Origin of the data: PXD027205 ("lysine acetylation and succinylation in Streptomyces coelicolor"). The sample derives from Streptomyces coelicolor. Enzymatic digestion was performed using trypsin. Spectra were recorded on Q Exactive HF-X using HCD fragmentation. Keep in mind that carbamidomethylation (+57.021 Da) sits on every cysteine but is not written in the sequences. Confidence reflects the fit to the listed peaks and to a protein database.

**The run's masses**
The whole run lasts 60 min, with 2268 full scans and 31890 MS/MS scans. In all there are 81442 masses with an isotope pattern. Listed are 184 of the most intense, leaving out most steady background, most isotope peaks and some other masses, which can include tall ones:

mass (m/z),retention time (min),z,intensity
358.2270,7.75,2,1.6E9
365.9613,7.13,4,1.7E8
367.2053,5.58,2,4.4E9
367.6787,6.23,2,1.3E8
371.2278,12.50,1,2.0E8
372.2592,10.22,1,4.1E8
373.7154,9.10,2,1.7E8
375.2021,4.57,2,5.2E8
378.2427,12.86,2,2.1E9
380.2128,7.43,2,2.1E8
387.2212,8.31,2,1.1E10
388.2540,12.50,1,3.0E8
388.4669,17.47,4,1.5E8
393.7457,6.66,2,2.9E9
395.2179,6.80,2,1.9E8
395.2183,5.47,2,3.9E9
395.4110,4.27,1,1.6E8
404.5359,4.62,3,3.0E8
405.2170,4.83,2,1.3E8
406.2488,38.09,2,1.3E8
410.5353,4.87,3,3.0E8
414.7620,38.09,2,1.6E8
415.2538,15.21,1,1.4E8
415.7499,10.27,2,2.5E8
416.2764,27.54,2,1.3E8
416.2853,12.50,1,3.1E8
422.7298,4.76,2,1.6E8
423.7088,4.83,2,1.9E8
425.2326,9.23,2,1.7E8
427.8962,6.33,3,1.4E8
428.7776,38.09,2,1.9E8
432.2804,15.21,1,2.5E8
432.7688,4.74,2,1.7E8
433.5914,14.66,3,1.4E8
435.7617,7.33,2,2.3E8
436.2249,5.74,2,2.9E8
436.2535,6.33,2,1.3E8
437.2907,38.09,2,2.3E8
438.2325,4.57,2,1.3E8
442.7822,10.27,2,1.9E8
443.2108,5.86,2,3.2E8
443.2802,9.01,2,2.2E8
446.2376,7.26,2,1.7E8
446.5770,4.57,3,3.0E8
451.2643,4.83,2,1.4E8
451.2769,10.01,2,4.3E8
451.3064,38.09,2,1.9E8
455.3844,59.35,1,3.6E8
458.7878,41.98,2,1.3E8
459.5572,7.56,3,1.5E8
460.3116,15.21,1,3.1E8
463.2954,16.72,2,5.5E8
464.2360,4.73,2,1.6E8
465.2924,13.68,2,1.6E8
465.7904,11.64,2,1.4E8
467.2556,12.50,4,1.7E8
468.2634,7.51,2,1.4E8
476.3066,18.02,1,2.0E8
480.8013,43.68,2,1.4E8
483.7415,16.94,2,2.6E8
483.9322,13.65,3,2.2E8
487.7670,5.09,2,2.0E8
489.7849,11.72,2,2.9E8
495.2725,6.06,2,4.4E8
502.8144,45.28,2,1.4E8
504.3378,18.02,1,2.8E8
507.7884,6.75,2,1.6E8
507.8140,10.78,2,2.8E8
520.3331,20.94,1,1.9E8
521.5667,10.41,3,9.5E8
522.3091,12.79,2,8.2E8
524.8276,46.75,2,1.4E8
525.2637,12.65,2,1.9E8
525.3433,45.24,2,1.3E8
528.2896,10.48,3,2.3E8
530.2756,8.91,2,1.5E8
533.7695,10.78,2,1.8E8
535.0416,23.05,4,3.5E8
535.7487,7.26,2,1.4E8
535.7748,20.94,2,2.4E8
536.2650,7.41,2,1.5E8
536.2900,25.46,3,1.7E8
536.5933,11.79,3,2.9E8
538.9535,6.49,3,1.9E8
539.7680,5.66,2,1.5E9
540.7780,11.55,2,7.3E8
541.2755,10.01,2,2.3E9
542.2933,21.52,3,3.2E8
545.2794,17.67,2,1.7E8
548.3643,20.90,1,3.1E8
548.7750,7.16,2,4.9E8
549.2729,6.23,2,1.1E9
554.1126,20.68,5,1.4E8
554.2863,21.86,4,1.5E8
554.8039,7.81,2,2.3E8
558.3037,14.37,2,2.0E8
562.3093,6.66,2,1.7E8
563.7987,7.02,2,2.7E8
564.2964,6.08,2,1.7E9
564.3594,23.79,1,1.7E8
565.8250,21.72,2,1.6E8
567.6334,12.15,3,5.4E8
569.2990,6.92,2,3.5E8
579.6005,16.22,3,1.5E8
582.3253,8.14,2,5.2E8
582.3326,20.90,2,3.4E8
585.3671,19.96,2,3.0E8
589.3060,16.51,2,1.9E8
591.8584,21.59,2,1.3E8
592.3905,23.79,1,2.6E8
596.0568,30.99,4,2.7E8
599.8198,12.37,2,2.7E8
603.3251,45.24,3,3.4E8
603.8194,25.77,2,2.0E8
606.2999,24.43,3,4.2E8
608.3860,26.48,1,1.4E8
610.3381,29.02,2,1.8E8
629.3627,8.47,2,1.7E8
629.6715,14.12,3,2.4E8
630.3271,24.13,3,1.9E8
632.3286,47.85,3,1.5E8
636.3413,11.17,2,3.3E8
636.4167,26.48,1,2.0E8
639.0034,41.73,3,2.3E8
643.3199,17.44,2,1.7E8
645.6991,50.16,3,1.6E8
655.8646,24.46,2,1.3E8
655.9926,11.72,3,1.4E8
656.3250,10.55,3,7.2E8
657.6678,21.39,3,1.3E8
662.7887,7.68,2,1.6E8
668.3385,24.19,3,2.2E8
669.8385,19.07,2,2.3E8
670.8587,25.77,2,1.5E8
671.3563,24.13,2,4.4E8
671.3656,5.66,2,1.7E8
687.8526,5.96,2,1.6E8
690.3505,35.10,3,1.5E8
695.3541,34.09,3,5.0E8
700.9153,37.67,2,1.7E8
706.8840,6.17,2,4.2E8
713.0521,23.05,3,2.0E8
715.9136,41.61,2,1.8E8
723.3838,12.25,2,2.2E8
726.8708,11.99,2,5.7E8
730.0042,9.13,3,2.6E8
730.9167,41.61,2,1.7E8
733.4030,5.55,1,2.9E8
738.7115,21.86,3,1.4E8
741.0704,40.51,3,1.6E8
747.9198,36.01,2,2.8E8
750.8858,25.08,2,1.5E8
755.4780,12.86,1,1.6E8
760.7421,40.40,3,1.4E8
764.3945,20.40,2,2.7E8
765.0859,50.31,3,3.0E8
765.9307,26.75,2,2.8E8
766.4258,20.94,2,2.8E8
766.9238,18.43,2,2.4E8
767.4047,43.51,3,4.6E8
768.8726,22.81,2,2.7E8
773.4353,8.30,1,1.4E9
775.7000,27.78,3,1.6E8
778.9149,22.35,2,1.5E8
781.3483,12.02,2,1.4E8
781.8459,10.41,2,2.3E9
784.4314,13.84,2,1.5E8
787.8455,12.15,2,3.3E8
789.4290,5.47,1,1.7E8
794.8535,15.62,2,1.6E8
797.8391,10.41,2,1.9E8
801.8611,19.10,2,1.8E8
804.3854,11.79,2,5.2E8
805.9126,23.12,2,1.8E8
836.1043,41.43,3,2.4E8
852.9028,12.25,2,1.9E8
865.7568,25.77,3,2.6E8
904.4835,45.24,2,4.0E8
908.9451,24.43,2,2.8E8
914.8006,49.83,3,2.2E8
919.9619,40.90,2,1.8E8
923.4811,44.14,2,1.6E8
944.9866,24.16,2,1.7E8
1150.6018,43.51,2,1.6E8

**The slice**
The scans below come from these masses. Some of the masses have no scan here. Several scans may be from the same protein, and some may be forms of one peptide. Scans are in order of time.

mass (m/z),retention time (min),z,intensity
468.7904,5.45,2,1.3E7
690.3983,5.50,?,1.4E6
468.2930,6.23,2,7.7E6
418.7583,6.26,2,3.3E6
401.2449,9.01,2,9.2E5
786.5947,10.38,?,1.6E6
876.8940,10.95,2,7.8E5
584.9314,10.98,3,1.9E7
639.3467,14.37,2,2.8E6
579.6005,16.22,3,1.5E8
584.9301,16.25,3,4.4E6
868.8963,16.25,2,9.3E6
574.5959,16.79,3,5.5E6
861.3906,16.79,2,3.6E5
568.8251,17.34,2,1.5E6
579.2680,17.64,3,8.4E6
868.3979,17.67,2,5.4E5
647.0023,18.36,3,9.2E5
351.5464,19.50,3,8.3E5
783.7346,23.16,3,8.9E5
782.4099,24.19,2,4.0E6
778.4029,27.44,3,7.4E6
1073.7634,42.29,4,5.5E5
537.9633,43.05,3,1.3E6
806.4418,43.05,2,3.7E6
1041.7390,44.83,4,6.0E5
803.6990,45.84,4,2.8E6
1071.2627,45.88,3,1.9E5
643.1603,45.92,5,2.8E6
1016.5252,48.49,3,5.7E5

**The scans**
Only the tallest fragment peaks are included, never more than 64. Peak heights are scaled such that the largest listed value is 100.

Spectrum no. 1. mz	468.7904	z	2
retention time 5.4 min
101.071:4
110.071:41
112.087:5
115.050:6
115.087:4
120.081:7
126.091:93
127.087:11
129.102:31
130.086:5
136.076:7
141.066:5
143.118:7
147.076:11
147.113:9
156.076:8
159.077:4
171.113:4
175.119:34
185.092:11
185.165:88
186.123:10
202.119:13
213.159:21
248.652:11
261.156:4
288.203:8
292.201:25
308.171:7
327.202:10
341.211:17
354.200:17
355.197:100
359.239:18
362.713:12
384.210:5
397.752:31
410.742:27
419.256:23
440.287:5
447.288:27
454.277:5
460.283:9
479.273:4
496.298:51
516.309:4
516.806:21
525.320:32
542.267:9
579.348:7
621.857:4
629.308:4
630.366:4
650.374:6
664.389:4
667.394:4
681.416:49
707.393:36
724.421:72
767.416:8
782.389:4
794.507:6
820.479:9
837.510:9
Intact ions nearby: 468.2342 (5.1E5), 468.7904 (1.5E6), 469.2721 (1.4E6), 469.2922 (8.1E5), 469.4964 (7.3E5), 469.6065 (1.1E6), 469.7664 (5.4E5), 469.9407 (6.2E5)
Assignment: VLGK[+43.0058]HAIR [90%]
Source protein: 3-hydroxyacyl-CoA dehydrogenase (SCO1591, O88051)
Peaks accounted for: 185.165 is a2; 724.421 is y6; 496.298 is y4; 110.071 is imm. H; 707.393 is y6-NH3; 175.119 is y1; 410.742 is y7-NH3 2+; 419.256 is y7 2+; 213.159 is b2; 359.239 is y3; 354.200 is y6-NH3 2+; 362.713 is y6 2+; 248.652 is y4 2+; 837.510 is y7; 820.479 is y7-NH3; 288.203 is y2; 143.118 is internal-LG-CO; 650.374 is y5-NH3; 112.087 is imm. R-NH3; 479.273 is y4-NH3; 171.113 is internal-LG; 667.394 is y5

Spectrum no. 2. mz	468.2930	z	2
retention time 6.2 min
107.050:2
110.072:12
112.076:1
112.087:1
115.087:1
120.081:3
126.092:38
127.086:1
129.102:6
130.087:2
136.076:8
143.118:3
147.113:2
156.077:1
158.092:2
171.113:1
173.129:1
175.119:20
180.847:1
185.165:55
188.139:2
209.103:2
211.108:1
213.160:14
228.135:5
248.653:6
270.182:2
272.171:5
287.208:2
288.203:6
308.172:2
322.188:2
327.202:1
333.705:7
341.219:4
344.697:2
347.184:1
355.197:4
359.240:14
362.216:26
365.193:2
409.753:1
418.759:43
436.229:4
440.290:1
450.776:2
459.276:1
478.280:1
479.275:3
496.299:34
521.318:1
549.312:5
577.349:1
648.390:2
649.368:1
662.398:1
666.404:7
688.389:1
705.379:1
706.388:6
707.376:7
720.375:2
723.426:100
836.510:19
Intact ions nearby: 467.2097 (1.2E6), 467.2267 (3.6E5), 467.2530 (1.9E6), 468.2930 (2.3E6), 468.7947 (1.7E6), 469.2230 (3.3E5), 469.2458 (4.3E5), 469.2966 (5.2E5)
Relative to scan 1, this peptide measures about 0.99 Da lighter. Shared peaks include that scan's b2, y1, y2, y3, y4 and y4 2+. Shifted by that mass, divided by the ion's charge: that scan's y5 to 666.404, y6 to 723.426, y6 2+ to 362.216, y7 to 836.510, y7 2+ to 418.759.
Assignment: VLGK[+42.0106]HAIR [99%]
Source protein: 3-hydroxyacyl-CoA dehydrogenase (SCO1591, O88051)
Peaks accounted for: 723.426 is y6; 185.165 is a2; 418.759 is y7 2+; 126.092 is imm. K(ac)-NH3; 496.299 is y4; 362.216 is y6 2+; 175.119 is y1; 836.510 is y7; 213.160 is b2; 359.240 is y3; 110.072 is imm. H; 666.404 is y5; 333.705 is y5 2+; 248.653 is y4 2+; 288.203 is y2; 228.135 is internal-GK[+42.0106]; 341.219 is internal-LGK[+42.0106]; 436.229 is internal-GK[+42.0106]HA; 479.275 is y4-NH3; 143.118 is imm. K(ac); 322.188 is internal-HAI; 365.193 is internal-GK[+42.0106]H; 209.103 is internal-HA; 158.092 is y1-NH3; 308.172 is internal-K[+42.0106]H; 270.182 is b3; 440.290 is b4; 577.349 is b5; 478.280 is internal-LGK[+42.0106]H; 171.113 is internal-LG; 112.087 is imm. R-NH3

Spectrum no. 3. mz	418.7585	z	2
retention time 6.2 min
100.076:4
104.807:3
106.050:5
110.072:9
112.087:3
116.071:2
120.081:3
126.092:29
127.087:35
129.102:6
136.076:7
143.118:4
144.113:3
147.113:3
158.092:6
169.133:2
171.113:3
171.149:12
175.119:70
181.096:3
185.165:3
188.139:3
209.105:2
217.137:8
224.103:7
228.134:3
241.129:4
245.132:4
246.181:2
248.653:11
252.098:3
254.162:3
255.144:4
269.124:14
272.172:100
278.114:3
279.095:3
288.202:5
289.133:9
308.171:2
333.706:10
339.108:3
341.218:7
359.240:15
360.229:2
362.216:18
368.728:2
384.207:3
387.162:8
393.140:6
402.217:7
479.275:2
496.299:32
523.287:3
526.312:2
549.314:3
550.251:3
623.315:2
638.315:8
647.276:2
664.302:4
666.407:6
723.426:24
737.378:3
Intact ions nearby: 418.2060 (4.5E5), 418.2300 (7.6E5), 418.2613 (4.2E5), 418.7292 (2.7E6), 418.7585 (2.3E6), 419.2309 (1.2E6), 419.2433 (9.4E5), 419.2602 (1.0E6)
Against scan 2, the neutral mass is about 99.07 Da lighter. The two peak together, so the shorter may have broken off the longer in the ion source. Shared peaks include that scan's y2, y3, y4, y4 2+, y5, y5 2+, y6 and y6 2+. Moved by the same mass: scan 2's b3 to 171.113 (b2 here), b4 to 341.218 (b3 here).
Assignment: LGK[+42.0106]HAIR [99%]
Source protein: 3-hydroxyacyl-CoA dehydrogenase (SCO1591, O88051)
Peaks accounted for: 175.119 is y1; 496.299 is y4; 126.092 is imm. K(ac)-NH3; 723.426 is y6; 362.216 is y6 2+; 359.240 is y3; 248.653 is y4 2+; 333.706 is y5 2+; 110.072 is imm. H; 341.218 is b3; 666.407 is y5; 158.092 is y1-NH3; 288.202 is y2; 143.118 is a2; 171.113 is b2; 549.314 is b5; 112.087 is imm. R-NH3; 479.275 is y4-NH3

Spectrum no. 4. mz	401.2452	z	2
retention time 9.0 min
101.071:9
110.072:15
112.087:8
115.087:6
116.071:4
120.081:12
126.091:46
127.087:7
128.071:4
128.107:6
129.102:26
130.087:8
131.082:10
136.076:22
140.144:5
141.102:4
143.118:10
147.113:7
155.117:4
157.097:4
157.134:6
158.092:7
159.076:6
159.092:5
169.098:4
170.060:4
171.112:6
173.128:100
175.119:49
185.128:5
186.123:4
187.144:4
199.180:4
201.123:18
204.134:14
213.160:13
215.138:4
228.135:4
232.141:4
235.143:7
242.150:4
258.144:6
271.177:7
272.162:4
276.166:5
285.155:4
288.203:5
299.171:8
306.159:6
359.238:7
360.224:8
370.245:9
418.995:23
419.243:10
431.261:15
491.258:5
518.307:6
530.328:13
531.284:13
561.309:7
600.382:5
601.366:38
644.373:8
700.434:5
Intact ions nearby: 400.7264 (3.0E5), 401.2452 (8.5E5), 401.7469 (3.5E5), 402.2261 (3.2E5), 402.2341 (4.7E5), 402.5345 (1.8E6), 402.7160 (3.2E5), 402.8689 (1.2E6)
Assignment: TVGIAGVGK [95%]
Source protein: Valine dehydrogenase (vdh, Q06539)
Peaks accounted for: 173.128 is a2; 601.366 is y7; 129.102 is y1-H2O; 201.123 is b2; 431.261 is y5; 204.134 is y2; 299.171 is internal-GIAG; 360.224 is y4; 130.087 is y1-NH3; 147.113 is y1; 258.144 is b3; 700.434 is y8; 228.135 is internal-AGV; 186.123 is y2-H2O; 242.150 is internal-GIA; 285.155 is internal-AGVG

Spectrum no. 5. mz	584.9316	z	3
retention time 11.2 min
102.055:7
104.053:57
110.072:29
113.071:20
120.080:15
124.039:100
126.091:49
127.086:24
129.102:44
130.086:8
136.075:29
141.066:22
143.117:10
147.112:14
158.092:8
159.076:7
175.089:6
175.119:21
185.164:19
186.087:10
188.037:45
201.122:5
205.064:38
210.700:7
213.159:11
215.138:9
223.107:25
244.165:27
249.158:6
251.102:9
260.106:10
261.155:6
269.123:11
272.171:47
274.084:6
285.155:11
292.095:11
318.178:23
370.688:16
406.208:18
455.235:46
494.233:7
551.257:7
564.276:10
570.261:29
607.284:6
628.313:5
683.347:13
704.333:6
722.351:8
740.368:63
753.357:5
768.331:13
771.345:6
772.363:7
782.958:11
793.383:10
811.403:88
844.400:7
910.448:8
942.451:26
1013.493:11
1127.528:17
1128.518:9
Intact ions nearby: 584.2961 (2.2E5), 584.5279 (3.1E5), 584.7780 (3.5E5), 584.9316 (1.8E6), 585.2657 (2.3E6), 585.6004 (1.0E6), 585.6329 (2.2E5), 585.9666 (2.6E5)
Assignment: GM[+15.9949]SYK[+42.0106]NAMAGLDHGGGK at M+1 [98%]
Source protein: Valine dehydrogenase (vdh, Q06539)
Peaks accounted for: 811.403 is y9; 740.368 is y8; 104.053 is imm. M; 126.091 is imm. K(ac)-NH3; 455.235 is y5; 129.102 is y1-H2O; 205.064 is b2; 110.072 is imm. H; 570.261 is y6; 136.075 is imm. Y; 942.451 is y10; 223.107 is internal-SY-CO; 318.178 is y4; 141.066 is b2-CH4SO; 406.208 is y9 2+; 1127.528 is y12; 370.688 is y8 2+; 147.112 is y1; 683.347 is y7; 1013.493 is y11; 292.095 is b3; 285.155 is internal-K[+42.0106]N; 260.106 is internal-MAG; 143.117 is imm. K(ac); 793.383 is y9-H2O; 186.087 is internal-NA; 251.102 is internal-SY; 158.092 is internal-NA-CO; 722.351 is y8-H2O; 130.086 is y1-NH3; 274.084 is b3-H2O; 261.155 is y3

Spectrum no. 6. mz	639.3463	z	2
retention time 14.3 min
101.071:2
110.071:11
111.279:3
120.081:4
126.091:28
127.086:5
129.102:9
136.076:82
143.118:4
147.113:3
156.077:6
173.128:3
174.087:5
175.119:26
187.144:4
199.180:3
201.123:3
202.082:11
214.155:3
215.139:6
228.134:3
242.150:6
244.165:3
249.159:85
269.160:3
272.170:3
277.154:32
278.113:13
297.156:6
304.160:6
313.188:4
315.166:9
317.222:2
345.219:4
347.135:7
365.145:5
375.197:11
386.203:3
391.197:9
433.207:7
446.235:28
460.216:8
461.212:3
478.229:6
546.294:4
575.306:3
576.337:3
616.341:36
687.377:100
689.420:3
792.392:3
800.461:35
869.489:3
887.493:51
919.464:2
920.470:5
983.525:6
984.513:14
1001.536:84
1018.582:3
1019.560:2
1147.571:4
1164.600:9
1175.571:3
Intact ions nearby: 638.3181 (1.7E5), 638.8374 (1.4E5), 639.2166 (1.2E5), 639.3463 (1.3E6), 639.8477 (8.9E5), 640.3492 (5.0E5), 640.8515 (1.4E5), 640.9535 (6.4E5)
Assignment: LYNSLAK[+42.0106]AAER [99%]
Source protein: 3-hydroxyacyl-CoA dehydrogenase (SCO1591, O88051)
Peaks accounted for: 687.377 is y6; 249.159 is a2; 1001.536 is y9; 136.076 is imm. Y; 887.493 is y8; 616.341 is y5; 800.461 is y7; 277.154 is b2; 126.091 is imm. K(ac)-NH3; 446.235 is y4; 175.119 is y1; 984.513 is y9-NH3; 278.113 is internal-YN; 375.197 is y3; 202.082 is internal-NS; 1164.600 is y10; 315.166 is internal-NSL; 391.197 is b3; 460.216 is b4-H2O; 347.135 is internal-YNS-H2O; 304.160 is y2; 297.156 is internal-NSL-H2O; 983.525 is y9-H2O; 478.229 is b4; 242.150 is internal-AK[+42.0106]; 365.145 is internal-YNS; 174.087 is internal-NS-CO; 143.118 is imm. K(ac); 1147.571 is y10-NH3; 313.188 is internal-AK[+42.0106]A; 173.128 is internal-SL-CO; 869.489 is y8-H2O; 201.123 is internal-SL; 386.203 is internal-NSLA; 214.155 is internal-AK[+42.0106]-CO

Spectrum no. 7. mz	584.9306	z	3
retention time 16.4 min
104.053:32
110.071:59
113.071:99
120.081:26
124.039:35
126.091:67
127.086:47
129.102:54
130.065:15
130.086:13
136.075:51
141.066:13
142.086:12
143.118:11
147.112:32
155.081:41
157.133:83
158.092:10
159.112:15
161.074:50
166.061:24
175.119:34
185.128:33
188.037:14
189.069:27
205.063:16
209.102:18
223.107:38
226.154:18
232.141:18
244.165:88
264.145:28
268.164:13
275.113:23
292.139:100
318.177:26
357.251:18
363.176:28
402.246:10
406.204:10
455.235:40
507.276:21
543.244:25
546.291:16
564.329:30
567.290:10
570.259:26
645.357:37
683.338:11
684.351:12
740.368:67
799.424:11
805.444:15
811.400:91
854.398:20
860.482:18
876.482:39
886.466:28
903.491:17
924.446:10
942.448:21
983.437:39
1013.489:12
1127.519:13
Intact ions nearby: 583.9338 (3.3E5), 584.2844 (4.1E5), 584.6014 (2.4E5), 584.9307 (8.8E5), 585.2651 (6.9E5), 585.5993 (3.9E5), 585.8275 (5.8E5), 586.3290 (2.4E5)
Assignment: GM[+15.9949]SYK[+42.0106]NAMAGLDHGGGK at M+1 [80%]; or GM[+15.9949]SYK[+42.0106]N[+0.9840]AMAGLDHGGGK [10%]
Source protein: Valine dehydrogenase (vdh, Q06539)
Peaks accounted for under the best match: 811.400 is y9; 126.091 is imm. K(ac)-NH3; 740.368 is y8; 110.071 is imm. H; 129.102 is y1-H2O; 136.075 is imm. Y; 455.235 is y5; 104.053 is imm. M; 147.112 is y1; 570.259 is y6; 318.177 is y4; 942.448 is y10; 205.063 is b2; 141.066 is b2-CH4SO; 1127.519 is y12; 130.086 is y1-NH3; 1013.489 is y11; 143.118 is imm. K(ac); 683.338 is y7; 406.204 is y9 2+; 924.446 is y10-H2O

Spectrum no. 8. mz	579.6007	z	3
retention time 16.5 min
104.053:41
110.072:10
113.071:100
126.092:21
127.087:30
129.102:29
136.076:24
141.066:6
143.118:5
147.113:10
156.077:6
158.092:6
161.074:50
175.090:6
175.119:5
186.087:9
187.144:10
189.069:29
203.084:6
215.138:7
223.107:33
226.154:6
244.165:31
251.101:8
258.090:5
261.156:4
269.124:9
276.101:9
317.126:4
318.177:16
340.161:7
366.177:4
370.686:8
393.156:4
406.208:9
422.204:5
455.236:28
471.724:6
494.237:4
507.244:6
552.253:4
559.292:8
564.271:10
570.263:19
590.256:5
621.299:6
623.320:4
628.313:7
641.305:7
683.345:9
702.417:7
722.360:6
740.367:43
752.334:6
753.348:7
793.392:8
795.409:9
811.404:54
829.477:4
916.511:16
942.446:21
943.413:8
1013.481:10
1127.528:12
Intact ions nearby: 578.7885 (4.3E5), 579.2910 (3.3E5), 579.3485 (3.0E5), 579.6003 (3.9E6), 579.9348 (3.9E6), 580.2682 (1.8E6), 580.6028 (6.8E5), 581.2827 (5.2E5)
Assignment: GMSYK[+42.0106]NAMAGLDHGGGK at M+1 [99%]
Source protein: Valine dehydrogenase (vdh, Q06539)
Peaks accounted for: 811.404 is y9; 161.074 is a2; 740.367 is y8; 104.053 is imm. M; 223.107 is internal-SY-CO; 129.102 is y1-H2O; 189.069 is b2; 455.236 is y5; 136.076 is imm. Y; 942.446 is y10; 126.092 is imm. K(ac)-NH3; 570.263 is y6; 318.177 is y4; 1127.528 is y12; 110.072 is imm. H; 1013.481 is y11; 147.113 is y1; 564.271 is y12 2+; 276.101 is b3; 406.208 is y9 2+; 186.087 is internal-NA; 683.345 is y7; 370.686 is y8 2+; 251.101 is internal-SY; 793.392 is y9-H2O; 158.092 is internal-NA-CO; 203.084 is internal-AM; 471.724 is y10 2+; 722.360 is y8-H2O; 175.090 is internal-AM-CO; 507.244 is y11 2+; 258.090 is b3-H2O; 143.118 is imm. K(ac); 317.126 is internal-NAM; 366.177 is internal-LDH; 261.156 is y3; 552.253 is y6-H2O

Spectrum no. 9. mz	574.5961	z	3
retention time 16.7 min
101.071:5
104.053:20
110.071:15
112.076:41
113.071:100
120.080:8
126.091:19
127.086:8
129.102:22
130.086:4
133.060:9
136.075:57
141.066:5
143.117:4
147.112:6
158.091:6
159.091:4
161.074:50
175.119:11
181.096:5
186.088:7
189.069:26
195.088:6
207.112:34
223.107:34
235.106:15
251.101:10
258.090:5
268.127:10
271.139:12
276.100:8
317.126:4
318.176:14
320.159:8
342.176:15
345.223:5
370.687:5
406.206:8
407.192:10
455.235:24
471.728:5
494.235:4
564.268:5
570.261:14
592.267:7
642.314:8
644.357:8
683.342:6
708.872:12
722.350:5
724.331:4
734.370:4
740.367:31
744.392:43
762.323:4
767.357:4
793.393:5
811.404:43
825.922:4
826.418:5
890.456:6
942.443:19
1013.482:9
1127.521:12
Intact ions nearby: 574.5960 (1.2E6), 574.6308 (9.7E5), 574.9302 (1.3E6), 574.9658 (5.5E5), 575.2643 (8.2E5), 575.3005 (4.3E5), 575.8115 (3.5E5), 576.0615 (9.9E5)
Assignment: GMSYK[+27.9949]NAMAGLDHGGGK [90%]
Source protein: Valine dehydrogenase (vdh, Q06539)
Peaks accounted for: 136.075 is imm. Y; 161.074 is a2; 811.404 is y9; 223.107 is internal-SY-CO; 740.367 is y8; 189.069 is b2; 455.235 is y5; 129.102 is y1-H2O; 104.053 is imm. M; 942.443 is y10; 110.071 is imm. H; 342.176 is y7 2+; 570.261 is y6; 318.176 is y4; 1127.521 is y12; 271.139 is internal-K[+27.9949]N; 407.192 is internal-SYK[+27.9949]; 251.101 is internal-SY; 1013.482 is y11; 320.159 is internal-YK[+27.9949]; 642.314 is y13 2+; 406.206 is y9 2+; 276.100 is b3; 186.088 is internal-NA; 158.091 is internal-NA-CO; 195.088 is internal-HG; 147.112 is y1; 683.342 is y7; 564.268 is y12 2+; 471.728 is y10 2+; 370.687 is y8 2+; 793.393 is y9-H2O; 258.090 is b3-H2O; 722.350 is y8-H2O; 317.126 is internal-NAM; 762.323 is b7-H2O; 767.357 is y15 2+; 130.086 is y1-NH3

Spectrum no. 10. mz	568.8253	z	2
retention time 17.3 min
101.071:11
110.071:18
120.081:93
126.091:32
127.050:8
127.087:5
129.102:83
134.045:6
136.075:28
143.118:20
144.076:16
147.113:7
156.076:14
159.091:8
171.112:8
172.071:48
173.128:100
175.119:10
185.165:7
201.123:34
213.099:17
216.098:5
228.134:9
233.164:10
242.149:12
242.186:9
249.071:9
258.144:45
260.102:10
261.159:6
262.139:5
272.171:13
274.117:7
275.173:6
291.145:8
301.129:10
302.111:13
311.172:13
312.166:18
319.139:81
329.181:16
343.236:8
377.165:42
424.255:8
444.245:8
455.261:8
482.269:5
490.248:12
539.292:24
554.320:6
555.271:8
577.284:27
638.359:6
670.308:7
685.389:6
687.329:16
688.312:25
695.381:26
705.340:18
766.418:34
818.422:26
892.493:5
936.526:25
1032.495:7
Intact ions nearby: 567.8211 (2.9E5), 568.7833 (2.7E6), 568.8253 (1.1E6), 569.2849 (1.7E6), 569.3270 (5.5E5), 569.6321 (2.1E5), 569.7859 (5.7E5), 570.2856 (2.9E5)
Compared with scan 4, the neutral mass is about 335.16 Da heavier. The peaks in common include scan 4's b2 and b3. Moved by the same mass: scan 4's y1 to 482.269 (y4 here), y2 to 539.292 (y5 here), y4 to 695.381 (y7 here), y5 to 766.418 (y8 here), y7 to 936.526 (y10 here).
Assignment: TVGIAGVGK[+42.0106]VGH [99%]
Source protein: Valine dehydrogenase (vdh, Q06539)
Peaks accounted for: 173.128 is a2; 258.144 is b3; 201.123 is b2; 766.418 is y8; 126.091 is imm. K(ac)-NH3; 695.381 is y7; 936.526 is y10; 539.292 is y5; 143.118 is imm. K(ac); 110.071 is imm. H; 312.166 is y3; 213.099 is y2; 156.076 is y1; 311.172 is y6-NH3 2+; 242.149 is internal-GIA; 228.134 is internal-AGV; 424.255 is b5-H2O; 638.359 is y6; 482.269 is y4

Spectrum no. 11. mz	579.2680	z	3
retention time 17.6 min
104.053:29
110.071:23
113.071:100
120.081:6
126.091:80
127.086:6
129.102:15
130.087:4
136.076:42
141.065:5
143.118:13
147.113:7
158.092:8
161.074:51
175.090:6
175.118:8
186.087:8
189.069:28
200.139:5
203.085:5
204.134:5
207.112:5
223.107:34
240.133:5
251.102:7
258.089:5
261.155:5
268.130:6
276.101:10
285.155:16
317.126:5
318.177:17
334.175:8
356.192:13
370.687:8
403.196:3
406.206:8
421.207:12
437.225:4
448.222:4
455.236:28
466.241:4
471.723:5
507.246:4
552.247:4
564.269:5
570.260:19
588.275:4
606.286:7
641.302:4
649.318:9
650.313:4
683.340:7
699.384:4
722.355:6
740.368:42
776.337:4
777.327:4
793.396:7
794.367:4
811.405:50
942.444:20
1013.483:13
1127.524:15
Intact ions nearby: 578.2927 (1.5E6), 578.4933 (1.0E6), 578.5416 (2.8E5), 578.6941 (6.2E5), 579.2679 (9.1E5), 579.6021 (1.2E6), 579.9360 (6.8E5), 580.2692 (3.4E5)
Relative to scan 9, the neutral mass is about 14.02 Da heavier. Recurring here: that scan's y8 2+, y9, y9 2+, y10, y10 2+, y11, y12 and y12 2+. Shifted by that mass, divided by the ion's charge: scan 9's y13 2+ to 649.318.
Assignment: GMSYK[+42.0106]NAMAGLDHGGGK [99%]
Source protein: Valine dehydrogenase (vdh, Q06539)
Peaks accounted for: 126.091 is imm. K(ac)-NH3; 161.074 is a2; 811.405 is y9; 136.076 is imm. Y; 740.368 is y8; 223.107 is internal-SY-CO; 104.053 is imm. M; 189.069 is b2; 455.236 is y5; 110.071 is imm. H; 942.444 is y10; 570.260 is y6; 318.177 is y4; 285.155 is internal-K[+42.0106]N; 1127.524 is y12; 129.102 is y1-H2O; 356.192 is internal-K[+42.0106]NA; 143.118 is imm. K(ac); 1013.483 is y11; 421.207 is internal-SYK[+42.0106]; 276.101 is b3; 649.318 is y13 2+; 406.206 is y9 2+; 334.175 is internal-YK[+42.0106]; 158.092 is internal-NA-CO; 186.087 is internal-NA; 370.687 is y8 2+; 683.340 is y7; 147.113 is y1; 251.102 is internal-SY; 793.396 is y9-H2O; 175.090 is internal-AM-CO; 722.355 is y8-H2O; 258.089 is b3-H2O; 471.723 is y10 2+; 564.269 is y12 2+; 317.126 is internal-NAM; 204.134 is y2; 261.155 is y3; 203.085 is internal-AM; 130.087 is y1-NH3; 552.247 is y6-H2O; 776.337 is b7-H2O; 777.327 is b7-NH3; 507.246 is y11 2+; 403.196 is internal-SYK[+42.0106]-H2O

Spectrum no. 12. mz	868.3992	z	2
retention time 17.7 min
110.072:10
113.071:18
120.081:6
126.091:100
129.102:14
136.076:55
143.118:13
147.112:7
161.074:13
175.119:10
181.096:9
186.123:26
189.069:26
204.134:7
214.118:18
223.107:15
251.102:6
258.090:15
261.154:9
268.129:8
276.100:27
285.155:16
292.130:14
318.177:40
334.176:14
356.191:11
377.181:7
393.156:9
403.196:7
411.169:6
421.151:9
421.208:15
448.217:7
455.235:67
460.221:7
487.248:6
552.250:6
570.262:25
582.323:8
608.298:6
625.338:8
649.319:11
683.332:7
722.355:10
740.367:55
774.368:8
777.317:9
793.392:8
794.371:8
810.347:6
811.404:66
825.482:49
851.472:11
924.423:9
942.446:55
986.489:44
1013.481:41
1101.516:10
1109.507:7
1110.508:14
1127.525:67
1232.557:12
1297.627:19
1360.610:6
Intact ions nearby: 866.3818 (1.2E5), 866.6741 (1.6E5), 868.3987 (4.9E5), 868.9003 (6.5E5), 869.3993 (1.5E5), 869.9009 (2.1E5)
The same neutral mass as scan 11, in a different charge state and at about the same time. Recurring here: that scan's y5, y6, y8, y9, y10, y11, y12 and y13 2+.
Assignment: GMSYK[+42.0106]NAMAGLDHGGGK [99%]
Source protein: Valine dehydrogenase (vdh, Q06539)
Peaks accounted for: 126.091 is imm. K(ac)-NH3; 1127.525 is y12; 455.235 is y5; 811.404 is y9; 740.367 is y8; 942.446 is y10; 136.076 is imm. Y; 1013.481 is y11; 318.177 is y4; 276.100 is b3; 186.123 is y2-H2O; 189.069 is b2; 570.262 is y6; 1297.627 is y13; 285.155 is internal-K[+42.0106]N; 258.090 is b3-H2O; 421.208 is internal-SYK[+42.0106]; 223.107 is internal-SY-CO; 334.176 is internal-YK[+42.0106]; 129.102 is y1-H2O; 161.074 is a2; 143.118 is imm. K(ac); 356.191 is internal-K[+42.0106]NA; 649.319 is y13 2+; 722.355 is y8-H2O; 110.072 is imm. H; 421.151 is b4-H2O; 777.317 is b7-NH3; 261.154 is y3; 794.371 is y9-NH3; 793.392 is y9-H2O; 774.368 is y15 2+; 204.134 is y2; 1109.507 is y12-H2O; 448.217 is internal-YK[+42.0106]N; 403.196 is internal-SYK[+42.0106]-H2O; 147.112 is y1; 552.250 is y6-H2O; 251.102 is internal-SY

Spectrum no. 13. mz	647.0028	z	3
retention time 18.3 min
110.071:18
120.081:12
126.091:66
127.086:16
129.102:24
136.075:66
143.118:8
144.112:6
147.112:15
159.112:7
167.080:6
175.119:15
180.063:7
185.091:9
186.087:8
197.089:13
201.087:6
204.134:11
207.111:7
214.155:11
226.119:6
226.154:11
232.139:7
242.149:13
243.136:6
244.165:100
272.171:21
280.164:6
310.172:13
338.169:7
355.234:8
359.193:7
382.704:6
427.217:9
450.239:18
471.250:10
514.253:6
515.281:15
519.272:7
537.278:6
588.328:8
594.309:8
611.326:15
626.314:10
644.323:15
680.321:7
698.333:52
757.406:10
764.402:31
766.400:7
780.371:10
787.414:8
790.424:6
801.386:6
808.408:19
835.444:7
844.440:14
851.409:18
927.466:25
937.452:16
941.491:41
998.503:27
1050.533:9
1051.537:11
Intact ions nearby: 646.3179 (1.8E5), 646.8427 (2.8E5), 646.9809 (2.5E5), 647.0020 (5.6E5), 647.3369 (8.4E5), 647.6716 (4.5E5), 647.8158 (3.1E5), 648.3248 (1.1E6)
Assignment: GGALTHGK[+42.0106]YAPSLEGVDPK [99%]
Source protein: Cytochrome bc1 complex cytochrome c subunit (qcrC, Q9X808)
Peaks accounted for: 244.165 is y2; 136.075 is imm. Y; 126.091 is imm. K(ac)-NH3; 941.491 is y9; 764.402 is b8; 998.503 is b10; 927.466 is b9; 129.102 is y1-H2O; 110.071 is imm. H; 147.112 is y1; 515.281 is y5; 644.323 is y6; 844.440 is y8; 242.149 is internal-GAL; 226.154 is y2-H2O; 471.250 is y9 2+; 626.314 is y6-H2O; 757.406 is y7; 185.091 is internal-PS; 427.217 is internal-PSLE; 143.118 is imm. K(ac); 186.087 is b3; 359.193 is y3; 167.080 is internal-PS-H2O; 537.278 is b6; 382.704 is b8 2+

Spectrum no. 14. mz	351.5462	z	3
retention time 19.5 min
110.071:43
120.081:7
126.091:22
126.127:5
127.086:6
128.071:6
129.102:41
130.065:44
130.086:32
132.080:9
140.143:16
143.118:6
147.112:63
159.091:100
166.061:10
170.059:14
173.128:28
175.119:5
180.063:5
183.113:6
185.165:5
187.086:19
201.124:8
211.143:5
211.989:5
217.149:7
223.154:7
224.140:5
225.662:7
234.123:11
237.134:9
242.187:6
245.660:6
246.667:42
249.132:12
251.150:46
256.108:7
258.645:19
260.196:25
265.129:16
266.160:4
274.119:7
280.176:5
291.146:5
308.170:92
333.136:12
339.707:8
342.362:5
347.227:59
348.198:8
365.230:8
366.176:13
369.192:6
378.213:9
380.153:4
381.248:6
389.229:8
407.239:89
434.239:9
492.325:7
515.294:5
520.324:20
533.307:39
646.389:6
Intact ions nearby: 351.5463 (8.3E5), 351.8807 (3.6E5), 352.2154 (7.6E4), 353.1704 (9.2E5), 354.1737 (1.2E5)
Assignment: K[+42.0106]HVIWSLK [99%]
Source protein: Uncharacterized protein (SCO3538, Q9X8B3)
Peaks accounted for: 159.091 is imm. W; 308.170 is b2; 407.239 is b3; 147.112 is y1; 347.227 is y3; 110.071 is imm. H; 129.102 is y1-H2O; 533.307 is y4; 130.086 is y1-NH3; 173.128 is internal-SL-CO; 260.196 is y2; 126.091 is imm. K(ac)-NH3; 520.324 is b4; 258.645 is y4-NH3 2+; 237.134 is internal-HV; 389.229 is b3-H2O; 201.124 is internal-SL; 256.108 is internal-WS-H2O; 274.119 is internal-WS; 492.325 is a4; 242.187 is y2-H2O; 143.118 is a1; 646.389 is y5; 183.113 is internal-SL-H2O; 515.294 is y4-H2O; 280.176 is a2; 291.146 is b2-NH3

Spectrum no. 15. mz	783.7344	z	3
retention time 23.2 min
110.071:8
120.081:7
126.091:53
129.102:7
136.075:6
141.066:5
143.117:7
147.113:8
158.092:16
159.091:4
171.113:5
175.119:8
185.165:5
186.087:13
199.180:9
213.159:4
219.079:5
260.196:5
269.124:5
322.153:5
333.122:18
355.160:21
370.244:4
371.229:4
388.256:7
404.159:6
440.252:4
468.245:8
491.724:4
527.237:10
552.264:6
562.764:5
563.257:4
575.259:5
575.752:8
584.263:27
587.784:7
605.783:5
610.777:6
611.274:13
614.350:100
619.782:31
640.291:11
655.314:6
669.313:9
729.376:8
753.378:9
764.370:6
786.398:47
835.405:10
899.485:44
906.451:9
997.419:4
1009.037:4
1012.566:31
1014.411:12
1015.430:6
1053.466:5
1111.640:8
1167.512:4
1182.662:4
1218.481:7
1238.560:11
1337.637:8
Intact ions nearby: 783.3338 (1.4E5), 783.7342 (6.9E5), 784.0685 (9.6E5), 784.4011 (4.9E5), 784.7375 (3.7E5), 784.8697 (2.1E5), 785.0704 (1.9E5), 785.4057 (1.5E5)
Assignment: NAM[+15.9949]AGLDHGGGK[+42.0106]AVIIGDPEQIK [99%]
Source protein: Valine dehydrogenase (vdh, Q06539)
Peaks accounted for: 614.350 is y5; 126.091 is imm. K(ac)-NH3; 786.398 is y7; 899.485 is y8; 619.782 is b13 2+; 1012.566 is y9; 584.263 is b12 2+; 355.160 is internal-PEQ; 333.122 is b3; 158.092 is a2; 611.274 is b13-NH3 2+; 186.087 is b2; 1238.560 is b13; 669.313 is b14 2+; 468.245 is internal-PEQI; 575.752 is b12-NH3 2+; 147.113 is y1; 729.376 is y6; 1111.640 is y10; 1337.637 is b14; 110.071 is imm. H; 129.102 is y1-H2O; 388.256 is y3; 143.117 is imm. K(ac); 610.777 is b13-H2O 2+; 404.159 is b4; 185.165 is internal-VI-CO; 171.113 is internal-GL; 219.079 is internal-AM[+15.9949]; 269.124 is b3-CH4SO; 260.196 is y2; 575.259 is b12-H2O 2+; 1167.512 is b12; 371.229 is y3-NH3; 370.244 is y3-H2O; 1009.037 is y20 2+; 997.419 is b11; 213.159 is internal-VI; 1182.662 is y11

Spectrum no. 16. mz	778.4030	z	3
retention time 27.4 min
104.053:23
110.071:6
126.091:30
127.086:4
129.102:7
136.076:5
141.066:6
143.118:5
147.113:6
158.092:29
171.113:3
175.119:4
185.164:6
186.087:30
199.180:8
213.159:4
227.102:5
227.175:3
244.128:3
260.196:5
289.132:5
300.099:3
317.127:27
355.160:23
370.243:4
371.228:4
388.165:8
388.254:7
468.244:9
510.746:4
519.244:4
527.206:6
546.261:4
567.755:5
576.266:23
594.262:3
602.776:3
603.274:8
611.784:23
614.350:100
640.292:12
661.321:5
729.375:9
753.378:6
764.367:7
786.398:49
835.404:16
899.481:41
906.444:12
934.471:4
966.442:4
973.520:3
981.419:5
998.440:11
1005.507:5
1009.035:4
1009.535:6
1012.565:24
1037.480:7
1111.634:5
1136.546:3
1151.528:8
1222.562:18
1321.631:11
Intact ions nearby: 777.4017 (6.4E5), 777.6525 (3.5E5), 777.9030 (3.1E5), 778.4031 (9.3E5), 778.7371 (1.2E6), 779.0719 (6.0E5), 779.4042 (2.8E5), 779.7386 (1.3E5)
Against scan 15, the neutral mass is about 15.99 Da lighter. Recurring here: scan 15's y3, y5, y6, y7, y8, y9, y10 and y20 2+. Shifted by that mass, divided by the ion's charge: that scan's b3 to 317.127, b4 to 388.165, b11 to 981.419, b12 to 1151.528, b12 2+ to 576.266.
Assignment: NAMAGLDHGGGK[+42.0106]AVIIGDPEQIK [99%]
Source protein: Valine dehydrogenase (vdh, Q06539)
Peaks accounted for: 614.350 is y5; 786.398 is y7; 899.481 is y8; 186.087 is b2; 126.091 is imm. K(ac)-NH3; 158.092 is a2; 317.127 is b3; 1012.565 is y9; 576.266 is b12 2+; 355.160 is internal-PEQ; 611.784 is b13 2+; 104.053 is imm. M; 1222.562 is b13; 1321.631 is b14; 468.244 is internal-PEQI; 729.375 is y6; 603.274 is b13-NH3 2+; 1151.528 is b12; 199.180 is internal-II-CO; 388.165 is b4; 129.102 is y1-H2O; 388.254 is y3; 1009.535 is y20 2+ isotope; 147.113 is y1; 185.164 is internal-VI-CO; 110.071 is imm. H; 567.755 is b12-NH3 2+; 143.118 is imm. K(ac); 661.321 is b14 2+; 227.102 is internal-PE; 981.419 is b11; 1111.634 is y10; 260.196 is y2; 289.132 is a3; 371.228 is y3-NH3; 213.159 is internal-VI; 370.243 is y3-H2O; 1009.035 is y20 2+; 300.099 is b3-NH3; 171.113 is internal-GL; 973.520 is y19 2+; 602.776 is b13-H2O 2+; 227.175 is internal-II

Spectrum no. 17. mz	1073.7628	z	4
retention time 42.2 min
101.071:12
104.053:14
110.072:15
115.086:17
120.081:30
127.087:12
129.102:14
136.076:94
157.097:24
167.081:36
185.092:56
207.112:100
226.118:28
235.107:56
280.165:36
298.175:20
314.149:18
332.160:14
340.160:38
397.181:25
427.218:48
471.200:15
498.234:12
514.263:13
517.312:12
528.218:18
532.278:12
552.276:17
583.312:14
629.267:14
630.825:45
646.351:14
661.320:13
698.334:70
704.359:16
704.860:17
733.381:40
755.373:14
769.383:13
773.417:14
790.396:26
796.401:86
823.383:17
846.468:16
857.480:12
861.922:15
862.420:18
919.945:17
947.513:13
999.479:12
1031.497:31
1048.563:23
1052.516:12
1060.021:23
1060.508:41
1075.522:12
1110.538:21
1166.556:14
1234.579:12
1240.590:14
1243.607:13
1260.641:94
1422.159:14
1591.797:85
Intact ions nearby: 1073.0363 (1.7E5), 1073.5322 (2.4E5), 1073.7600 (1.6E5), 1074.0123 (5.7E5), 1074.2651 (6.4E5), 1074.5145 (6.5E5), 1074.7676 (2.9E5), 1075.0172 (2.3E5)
Assignment: YAPSLEGVDPK[+42.0106]HIYEAMQTGPQNMPSFPDTTLSEQNKK at M+1 [75%]; or YAPSLEGVDPK[+42.0106]HIYEAMQ[+0.9840]TGPQNMPSFPDTTLSEQNKK [15%]
Source protein: Cytochrome bc1 complex cytochrome c subunit (qcrC, Q9X808)
Peaks accounted for under the best match: 207.112 is a2; 136.076 is imm. Y; 1260.641 is y11; 796.401 is y14 2+; 1591.797 is y14; 235.107 is b2; 185.092 is internal-PS; 427.218 is internal-PSLE; 630.825 is y11 2+; 733.381 is y6; 340.160 is internal-PQN; 167.081 is internal-PS-H2O; 280.165 is internal-PSL-H2O; 1031.497 is y18 2+; 120.081 is imm. F; 226.118 is internal-PQ; 397.181 is internal-GPQN; 157.097 is internal-GV; 1060.021 is y19 2+; 1048.563 is y9; 1110.538 is y20 2+; 298.175 is internal-PSL; 862.420 is b15-H2O 2+; 314.149 is b3-H2O; 704.860 is y12 2+ isotope; 704.359 is y12 2+; 846.468 is y7; 110.072 is imm. H; 861.922 is y15 2+; 471.200 is internal-PQNM; 646.351 is y5; 583.312 is internal-PSLEGV; 129.102 is y1-H2O; 332.160 is b3; 104.053 is imm. M; 514.263 is b5-H2O; 661.320 is b6; 1243.607 is y11-NH3; 947.513 is y8; 517.312 is y4; 101.071 is imm. Q; 532.278 is b5

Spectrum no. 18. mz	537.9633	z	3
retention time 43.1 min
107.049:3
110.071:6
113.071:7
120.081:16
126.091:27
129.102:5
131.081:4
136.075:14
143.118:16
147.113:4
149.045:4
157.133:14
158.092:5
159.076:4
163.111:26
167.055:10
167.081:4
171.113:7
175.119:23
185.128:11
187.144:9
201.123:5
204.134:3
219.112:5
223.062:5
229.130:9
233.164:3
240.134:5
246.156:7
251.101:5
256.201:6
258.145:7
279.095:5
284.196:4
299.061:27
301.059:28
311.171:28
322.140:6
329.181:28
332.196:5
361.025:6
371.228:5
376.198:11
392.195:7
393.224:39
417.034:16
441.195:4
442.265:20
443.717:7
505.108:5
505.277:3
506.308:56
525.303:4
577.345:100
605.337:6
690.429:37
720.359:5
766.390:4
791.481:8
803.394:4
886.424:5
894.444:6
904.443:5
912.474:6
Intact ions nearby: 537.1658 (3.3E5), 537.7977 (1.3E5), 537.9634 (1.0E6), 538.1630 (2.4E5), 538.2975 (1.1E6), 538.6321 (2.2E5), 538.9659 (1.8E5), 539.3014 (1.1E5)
Assignment: ASK[+42.0106]IYDTTLAIFAR [99%]
Source protein: Valine dehydrogenase (vdh, Q06539)
Peaks accounted for: 577.345 is y5; 506.308 is y4; 393.224 is y3; 690.429 is y6; 311.171 is b3-H2O; 329.181 is b3; 126.091 is imm. K(ac)-NH3; 175.119 is y1; 442.265 is b4; 143.118 is imm. K(ac); 120.081 is imm. F; 157.133 is internal-LA-CO; 136.075 is imm. Y; 185.128 is internal-LA; 376.198 is y3-NH3; 229.130 is y2-NH3; 791.481 is y7; 258.145 is internal-SK[+42.0106]; 246.156 is y2; 256.201 is internal-K[+42.0106]I-CO; 904.443 is b8-H2O; 158.092 is y1-NH3; 332.196 is internal-AIF; 279.095 is internal-YD; 371.228 is internal-SK[+42.0106]I; 251.101 is internal-YD-CO; 720.359 is b6; 240.134 is internal-SK[+42.0106]-H2O; 219.112 is internal-FA; 131.081 is a2; 284.196 is internal-K[+42.0106]I; 159.076 is b2; 803.394 is b7-H2O

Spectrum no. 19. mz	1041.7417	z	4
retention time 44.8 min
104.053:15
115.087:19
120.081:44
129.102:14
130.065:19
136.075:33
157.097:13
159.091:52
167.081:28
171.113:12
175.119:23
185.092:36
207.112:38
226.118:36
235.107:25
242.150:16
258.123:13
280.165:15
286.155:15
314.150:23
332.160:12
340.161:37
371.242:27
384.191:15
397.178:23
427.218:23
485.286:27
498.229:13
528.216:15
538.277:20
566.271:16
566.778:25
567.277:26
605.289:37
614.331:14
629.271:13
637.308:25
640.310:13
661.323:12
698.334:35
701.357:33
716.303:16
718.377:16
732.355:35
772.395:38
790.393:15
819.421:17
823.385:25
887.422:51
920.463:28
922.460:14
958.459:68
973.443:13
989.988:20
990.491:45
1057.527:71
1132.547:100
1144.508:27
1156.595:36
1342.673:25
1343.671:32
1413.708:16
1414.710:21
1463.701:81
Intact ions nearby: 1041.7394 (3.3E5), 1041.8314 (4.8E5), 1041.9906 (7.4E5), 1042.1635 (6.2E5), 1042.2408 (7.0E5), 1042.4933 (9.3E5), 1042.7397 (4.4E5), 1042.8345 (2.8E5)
Assignment: YAPSLEGVDPK[+42.0106]HIYEAMQTGPQNMPSFPDTTLSEQNK at M+1 [90%]
Source protein: Cytochrome bc1 complex cytochrome c subunit (qcrC, Q9X808)
Peaks accounted for: 1132.547 is y10; 1463.701 is y13; 958.459 is y17-H2O 2+; 120.081 is imm. F; 207.112 is a2; 605.289 is y5; 340.161 is internal-PQN; 732.355 is y13 2+; 701.357 is y6-NH3; 136.075 is imm. Y; 920.463 is y8; 567.277 is y10 2+ isotope; 566.778 is y10 2+; 235.107 is b2; 427.218 is internal-PSLE; 314.150 is b3-H2O; 538.277 is b14 3+; 819.421 is y7; 718.377 is y6; 104.053 is imm. M; 129.102 is y1-H2O; 640.310 is y11 2+; 332.160 is b3; 661.323 is b6

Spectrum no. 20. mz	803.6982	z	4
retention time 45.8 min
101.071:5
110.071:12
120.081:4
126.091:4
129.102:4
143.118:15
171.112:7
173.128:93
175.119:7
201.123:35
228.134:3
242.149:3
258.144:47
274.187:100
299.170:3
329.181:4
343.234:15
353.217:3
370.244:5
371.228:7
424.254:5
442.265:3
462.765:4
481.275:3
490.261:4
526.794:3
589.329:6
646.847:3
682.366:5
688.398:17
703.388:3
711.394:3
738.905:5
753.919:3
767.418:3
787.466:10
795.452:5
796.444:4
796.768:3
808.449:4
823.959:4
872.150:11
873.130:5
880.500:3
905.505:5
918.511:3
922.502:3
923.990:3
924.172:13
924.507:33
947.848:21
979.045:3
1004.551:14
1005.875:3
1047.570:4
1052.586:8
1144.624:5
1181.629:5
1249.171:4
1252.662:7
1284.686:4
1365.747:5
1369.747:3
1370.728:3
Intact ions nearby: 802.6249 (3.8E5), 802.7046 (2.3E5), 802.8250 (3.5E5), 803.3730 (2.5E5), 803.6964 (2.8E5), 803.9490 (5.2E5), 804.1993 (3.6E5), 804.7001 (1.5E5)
Assignment: TVGIAGVGK[+42.0106]VGHHLVEHLLAEGAHVVVTDVR [99%]
Source protein: Valine dehydrogenase (vdh, Q06539)
Peaks accounted for: 274.187 is y2; 173.128 is a2; 258.144 is b3; 201.123 is b2; 924.507 is y26 3+ isotope; 947.848 is y27 3+; 688.398 is y6; 143.118 is imm. K(ac); 343.234 is a4; 1004.551 is y29 3+; 924.172 is y26 3+; 110.071 is imm. H; 872.150 is y24 3+; 787.466 is y7; 1052.586 is y10; 171.112 is internal-GI; 1252.662 is y12; 371.228 is b4; 175.119 is y1; 589.329 is y5; 424.254 is b5-H2O; 1365.747 is y13; 1144.624 is b23 2+; 1181.629 is y11; 126.091 is imm. K(ac)-NH3; 462.765 is y8 2+; 808.449 is y15 2+; 490.261 is y4; 1047.570 is y19 2+; 242.149 is internal-GIA; 481.275 is b6-H2O; 299.170 is internal-GIAG; 922.502 is y17 2+; 228.134 is internal-GK[+42.0106]; 353.217 is b4-H2O; 979.045 is y18 2+; 526.794 is y10 2+; 442.265 is b5

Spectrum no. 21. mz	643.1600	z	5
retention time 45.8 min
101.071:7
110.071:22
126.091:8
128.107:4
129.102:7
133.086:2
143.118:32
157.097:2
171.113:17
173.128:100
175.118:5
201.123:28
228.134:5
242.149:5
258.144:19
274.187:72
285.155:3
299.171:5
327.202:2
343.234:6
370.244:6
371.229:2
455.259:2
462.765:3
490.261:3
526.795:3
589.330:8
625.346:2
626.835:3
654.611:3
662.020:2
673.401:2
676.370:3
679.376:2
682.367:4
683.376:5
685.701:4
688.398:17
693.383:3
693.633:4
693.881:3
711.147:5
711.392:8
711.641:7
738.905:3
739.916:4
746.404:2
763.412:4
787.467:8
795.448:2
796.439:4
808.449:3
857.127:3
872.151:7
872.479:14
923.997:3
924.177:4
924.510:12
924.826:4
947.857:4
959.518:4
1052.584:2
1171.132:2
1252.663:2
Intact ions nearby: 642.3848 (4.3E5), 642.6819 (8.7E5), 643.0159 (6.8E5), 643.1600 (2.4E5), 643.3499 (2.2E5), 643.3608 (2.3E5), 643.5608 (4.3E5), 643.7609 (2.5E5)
Same neutral mass as scan 20, at another charge and at about the same time. The peaks in common include that scan's y8 2+, y10, y10 2+, y12, y15 2+, y24 3+, y26 3+ and y27 3+.
Assignment: TVGIAGVGK[+42.0106]VGHHLVEHLLAEGAHVVVTDVR [99%]
Source protein: Valine dehydrogenase (vdh, Q06539)
Peaks accounted for: 173.128 is a2; 274.187 is y2; 143.118 is imm. K(ac); 201.123 is b2; 110.071 is imm. H; 258.144 is b3; 688.398 is y6; 171.113 is internal-GI; 872.479 is y24 3+ isotope; 787.467 is y7; 126.091 is imm. K(ac)-NH3; 589.330 is y5; 872.151 is y24 3+; 129.102 is internal-VG-CO; 343.234 is a4; 683.376 is y13 2+; 299.171 is internal-GIAG; 242.149 is internal-GIA; 228.134 is internal-GK[+42.0106]; 175.118 is y1; 947.857 is y27 3+; 796.439 is y22 3+; 739.916 is y14 2+; 924.177 is y26 3+; 462.765 is y8 2+; 490.261 is y4; 626.835 is y12 2+; 676.370 is b14-NH3 2+; 285.155 is internal-AGVG; 808.449 is y15 2+; 526.795 is y10 2+; 371.229 is b4; 1052.584 is y10; 1252.663 is y12; 327.202 is internal-VGK[+42.0106]; 157.097 is internal-VG

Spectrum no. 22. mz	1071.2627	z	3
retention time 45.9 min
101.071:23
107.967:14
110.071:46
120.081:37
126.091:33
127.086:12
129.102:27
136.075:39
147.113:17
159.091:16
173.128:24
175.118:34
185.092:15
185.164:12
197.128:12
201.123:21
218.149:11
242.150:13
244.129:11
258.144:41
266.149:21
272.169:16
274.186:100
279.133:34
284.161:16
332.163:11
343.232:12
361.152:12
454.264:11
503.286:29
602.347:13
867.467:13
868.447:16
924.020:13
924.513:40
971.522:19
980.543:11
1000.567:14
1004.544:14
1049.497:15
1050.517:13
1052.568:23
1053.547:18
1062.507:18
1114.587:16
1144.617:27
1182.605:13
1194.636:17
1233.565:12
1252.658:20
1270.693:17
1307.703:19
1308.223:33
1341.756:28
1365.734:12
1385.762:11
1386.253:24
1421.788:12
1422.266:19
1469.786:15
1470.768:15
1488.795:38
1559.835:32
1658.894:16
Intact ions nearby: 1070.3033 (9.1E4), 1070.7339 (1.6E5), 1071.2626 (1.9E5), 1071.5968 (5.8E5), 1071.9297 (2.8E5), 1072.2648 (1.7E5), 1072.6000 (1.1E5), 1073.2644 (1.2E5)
Same neutral mass as scan 20, at another charge and at about the same time. Shared peaks include scan 20's b3, b23 2+, y1, y2, y10, y12, y13 and y29 3+.
Assignment: TVGIAGVGK[+42.0106]VGHHLVEHLLAEGAHVVVTDVR [90%]
Source protein: Valine dehydrogenase (vdh, Q06539)
Peaks accounted for: 274.186 is y2; 110.071 is imm. H; 258.144 is b3; 924.513 is y8; 175.118 is y1; 126.091 is imm. K(ac)-NH3; 1144.617 is b23 2+; 1386.253 is y26 2+ isotope; 173.128 is a2; 1052.568 is y10; 201.123 is b2; 1252.658 is y12; 1307.703 is y24 2+; 1270.693 is y23-NH3 2+; 1469.786 is b29 2+; 1004.544 is y29 3+; 242.150 is internal-GIA; 867.467 is b17 2+; 924.020 is b18 2+; 1365.734 is y13; 454.264 is b10-NH3 2+; 980.543 is b19 2+; 1385.762 is y26 2+

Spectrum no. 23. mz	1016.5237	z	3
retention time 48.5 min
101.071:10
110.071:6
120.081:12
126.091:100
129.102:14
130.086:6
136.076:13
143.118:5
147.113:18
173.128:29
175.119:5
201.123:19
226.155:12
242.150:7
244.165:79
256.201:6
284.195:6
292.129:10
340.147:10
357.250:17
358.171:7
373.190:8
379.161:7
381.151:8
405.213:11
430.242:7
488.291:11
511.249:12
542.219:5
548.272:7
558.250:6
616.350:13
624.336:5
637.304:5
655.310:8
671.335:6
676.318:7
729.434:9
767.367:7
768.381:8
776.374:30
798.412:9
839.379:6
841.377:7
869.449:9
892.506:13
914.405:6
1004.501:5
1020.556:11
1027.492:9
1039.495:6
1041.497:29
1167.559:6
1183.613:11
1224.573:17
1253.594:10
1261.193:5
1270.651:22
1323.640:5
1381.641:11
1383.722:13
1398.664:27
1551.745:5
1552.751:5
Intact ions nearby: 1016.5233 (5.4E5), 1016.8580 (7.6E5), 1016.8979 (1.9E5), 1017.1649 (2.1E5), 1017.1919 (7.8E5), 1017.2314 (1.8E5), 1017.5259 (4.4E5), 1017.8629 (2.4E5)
Assignment: TVFEAIHAGDPDQK[+42.0106]LLSYQYLQMLPK [99%]
Source protein: Secreted protein (SCO1796, Q9X9Z6)
Peaks accounted for: 126.091 is imm. K(ac)-NH3; 244.165 is y2; 776.374 is b14 2+; 1041.497 is b10; 173.128 is a2; 1270.651 is y10; 201.123 is b2; 147.113 is y1; 357.250 is y3; 129.102 is y1-H2O; 616.350 is y5; 136.076 is imm. Y; 892.506 is y7; 1383.722 is y11; 511.249 is internal-PDQK[+42.0106]; 226.155 is y2-H2O; 120.081 is imm. F; 1183.613 is y9; 488.291 is y4; 1020.556 is y8; 1381.641 is b13; 405.213 is internal-QYL; 292.129 is internal-YQ; 101.071 is imm. Q; 1253.594 is b12; 729.434 is y6; 869.449 is b8; 798.412 is b7; 373.190 is internal-LQM; 381.151 is internal-HAGD; 767.367 is b14-H2O 2+; 379.161 is internal-SYQ; 548.272 is b5; 242.150 is internal-LQ; 284.195 is internal-K[+42.0106]L; 110.071 is imm. H; 256.201 is internal-K[+42.0106]L-CO; 130.086 is y1-NH3; 1552.751 is b14 isotope; 143.118 is imm. K(ac); 624.336 is internal-PDQK[+42.0106]L; 1551.745 is b14

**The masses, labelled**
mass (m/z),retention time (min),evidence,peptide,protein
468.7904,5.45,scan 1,VLGK[+43.0058]HAIR,3-hydroxyacyl-CoA dehydrogenase (O88051)
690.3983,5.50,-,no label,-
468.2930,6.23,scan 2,VLGK[+42.0106]HAIR,3-hydroxyacyl-CoA dehydrogenase (O88051)
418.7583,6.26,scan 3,LGK[+42.0106]HAIR,3-hydroxyacyl-CoA dehydrogenase (O88051)
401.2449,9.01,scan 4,TVGIAGVGK,vdh
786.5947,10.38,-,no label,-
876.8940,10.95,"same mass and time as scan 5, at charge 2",GM[+15.9949]SYK[+42.0106]NAMAGLDHGGGK at M+1,vdh
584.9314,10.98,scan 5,GM[+15.9949]SYK[+42.0106]NAMAGLDHGGGK at M+1,vdh
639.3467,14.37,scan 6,LYNSLAK[+42.0106]AAER,3-hydroxyacyl-CoA dehydrogenase (O88051)
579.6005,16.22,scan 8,GMSYK[+42.0106]NAMAGLDHGGGK at M+1,vdh
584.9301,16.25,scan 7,GM[+15.9949]SYK[+42.0106]NAMAGLDHGGGK at M+1 (uncertain),vdh
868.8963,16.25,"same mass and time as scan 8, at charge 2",GMSYK[+42.0106]NAMAGLDHGGGK at M+1,vdh
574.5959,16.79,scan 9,GMSYK[+27.9949]NAMAGLDHGGGK,vdh
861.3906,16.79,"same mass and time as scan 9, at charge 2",GMSYK[+27.9949]NAMAGLDHGGGK,vdh
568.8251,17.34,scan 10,TVGIAGVGK[+42.0106]VGH,vdh
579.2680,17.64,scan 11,GMSYK[+42.0106]NAMAGLDHGGGK,vdh
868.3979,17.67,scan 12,GMSYK[+42.0106]NAMAGLDHGGGK,vdh
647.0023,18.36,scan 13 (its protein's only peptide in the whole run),GGALTHGK[+42.0106]YAPSLEGVDPK,qcrC (rests on one peptide)
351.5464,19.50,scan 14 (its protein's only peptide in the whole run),K[+42.0106]HVIWSLK,Uncharacterized protein (Q9X8B3) (rests on one peptide)
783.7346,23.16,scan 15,NAM[+15.9949]AGLDHGGGK[+42.0106]AVIIGDPEQIK,vdh
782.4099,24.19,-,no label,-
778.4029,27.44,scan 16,NAMAGLDHGGGK[+42.0106]AVIIGDPEQIK,vdh
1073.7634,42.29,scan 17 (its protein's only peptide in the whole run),YAPSLEGVDPK[+42.0106]HIYEAMQTGPQNMPSFPDTTLSEQNKK at M+1 (uncertain),qcrC (rests on one peptide)
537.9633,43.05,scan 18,ASK[+42.0106]IYDTTLAIFAR,vdh
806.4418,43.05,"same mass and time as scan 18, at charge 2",ASK[+42.0106]IYDTTLAIFAR,vdh
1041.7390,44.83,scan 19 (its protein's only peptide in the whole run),YAPSLEGVDPK[+42.0106]HIYEAMQTGPQNMPSFPDTTLSEQNK at M+1,qcrC (rests on one peptide)
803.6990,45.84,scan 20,TVGIAGVGK[+42.0106]VGHHLVEHLLAEGAHVVVTDVR,vdh
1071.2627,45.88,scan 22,TVGIAGVGK[+42.0106]VGHHLVEHLLAEGAHVVVTDVR,vdh
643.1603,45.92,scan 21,TVGIAGVGK[+42.0106]VGHHLVEHLLAEGAHVVVTDVR,vdh
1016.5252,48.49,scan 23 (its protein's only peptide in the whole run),TVFEAIHAGDPDQK[+42.0106]LLSYQYLQMLPK,Secreted protein (Q9X9Z6) (rests on one peptide)

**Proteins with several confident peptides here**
- Scans 1, 2, 3 and 6: 3 peptides of 3-hydroxyacyl-CoA dehydrogenase (SCO1591, O88051). These scans cover residues 64-74 and 193-200 of its 303 residues.
- Scans 4, 5, 7, 8, 9, 10, 11, 12, 15, 16, 18, 20, 21 and 22: 6 peptides of Valine dehydrogenase (vdh, Q06539). These scans cover residues 75-102, 186-216 and 324-337 of its 364 residues.
- Scans 13, 17 and 19: 3 peptides of Cytochrome bc1 complex cytochrome c subunit (qcrC, Q9X808). These scans cover residues 165-210 of its 269 residues.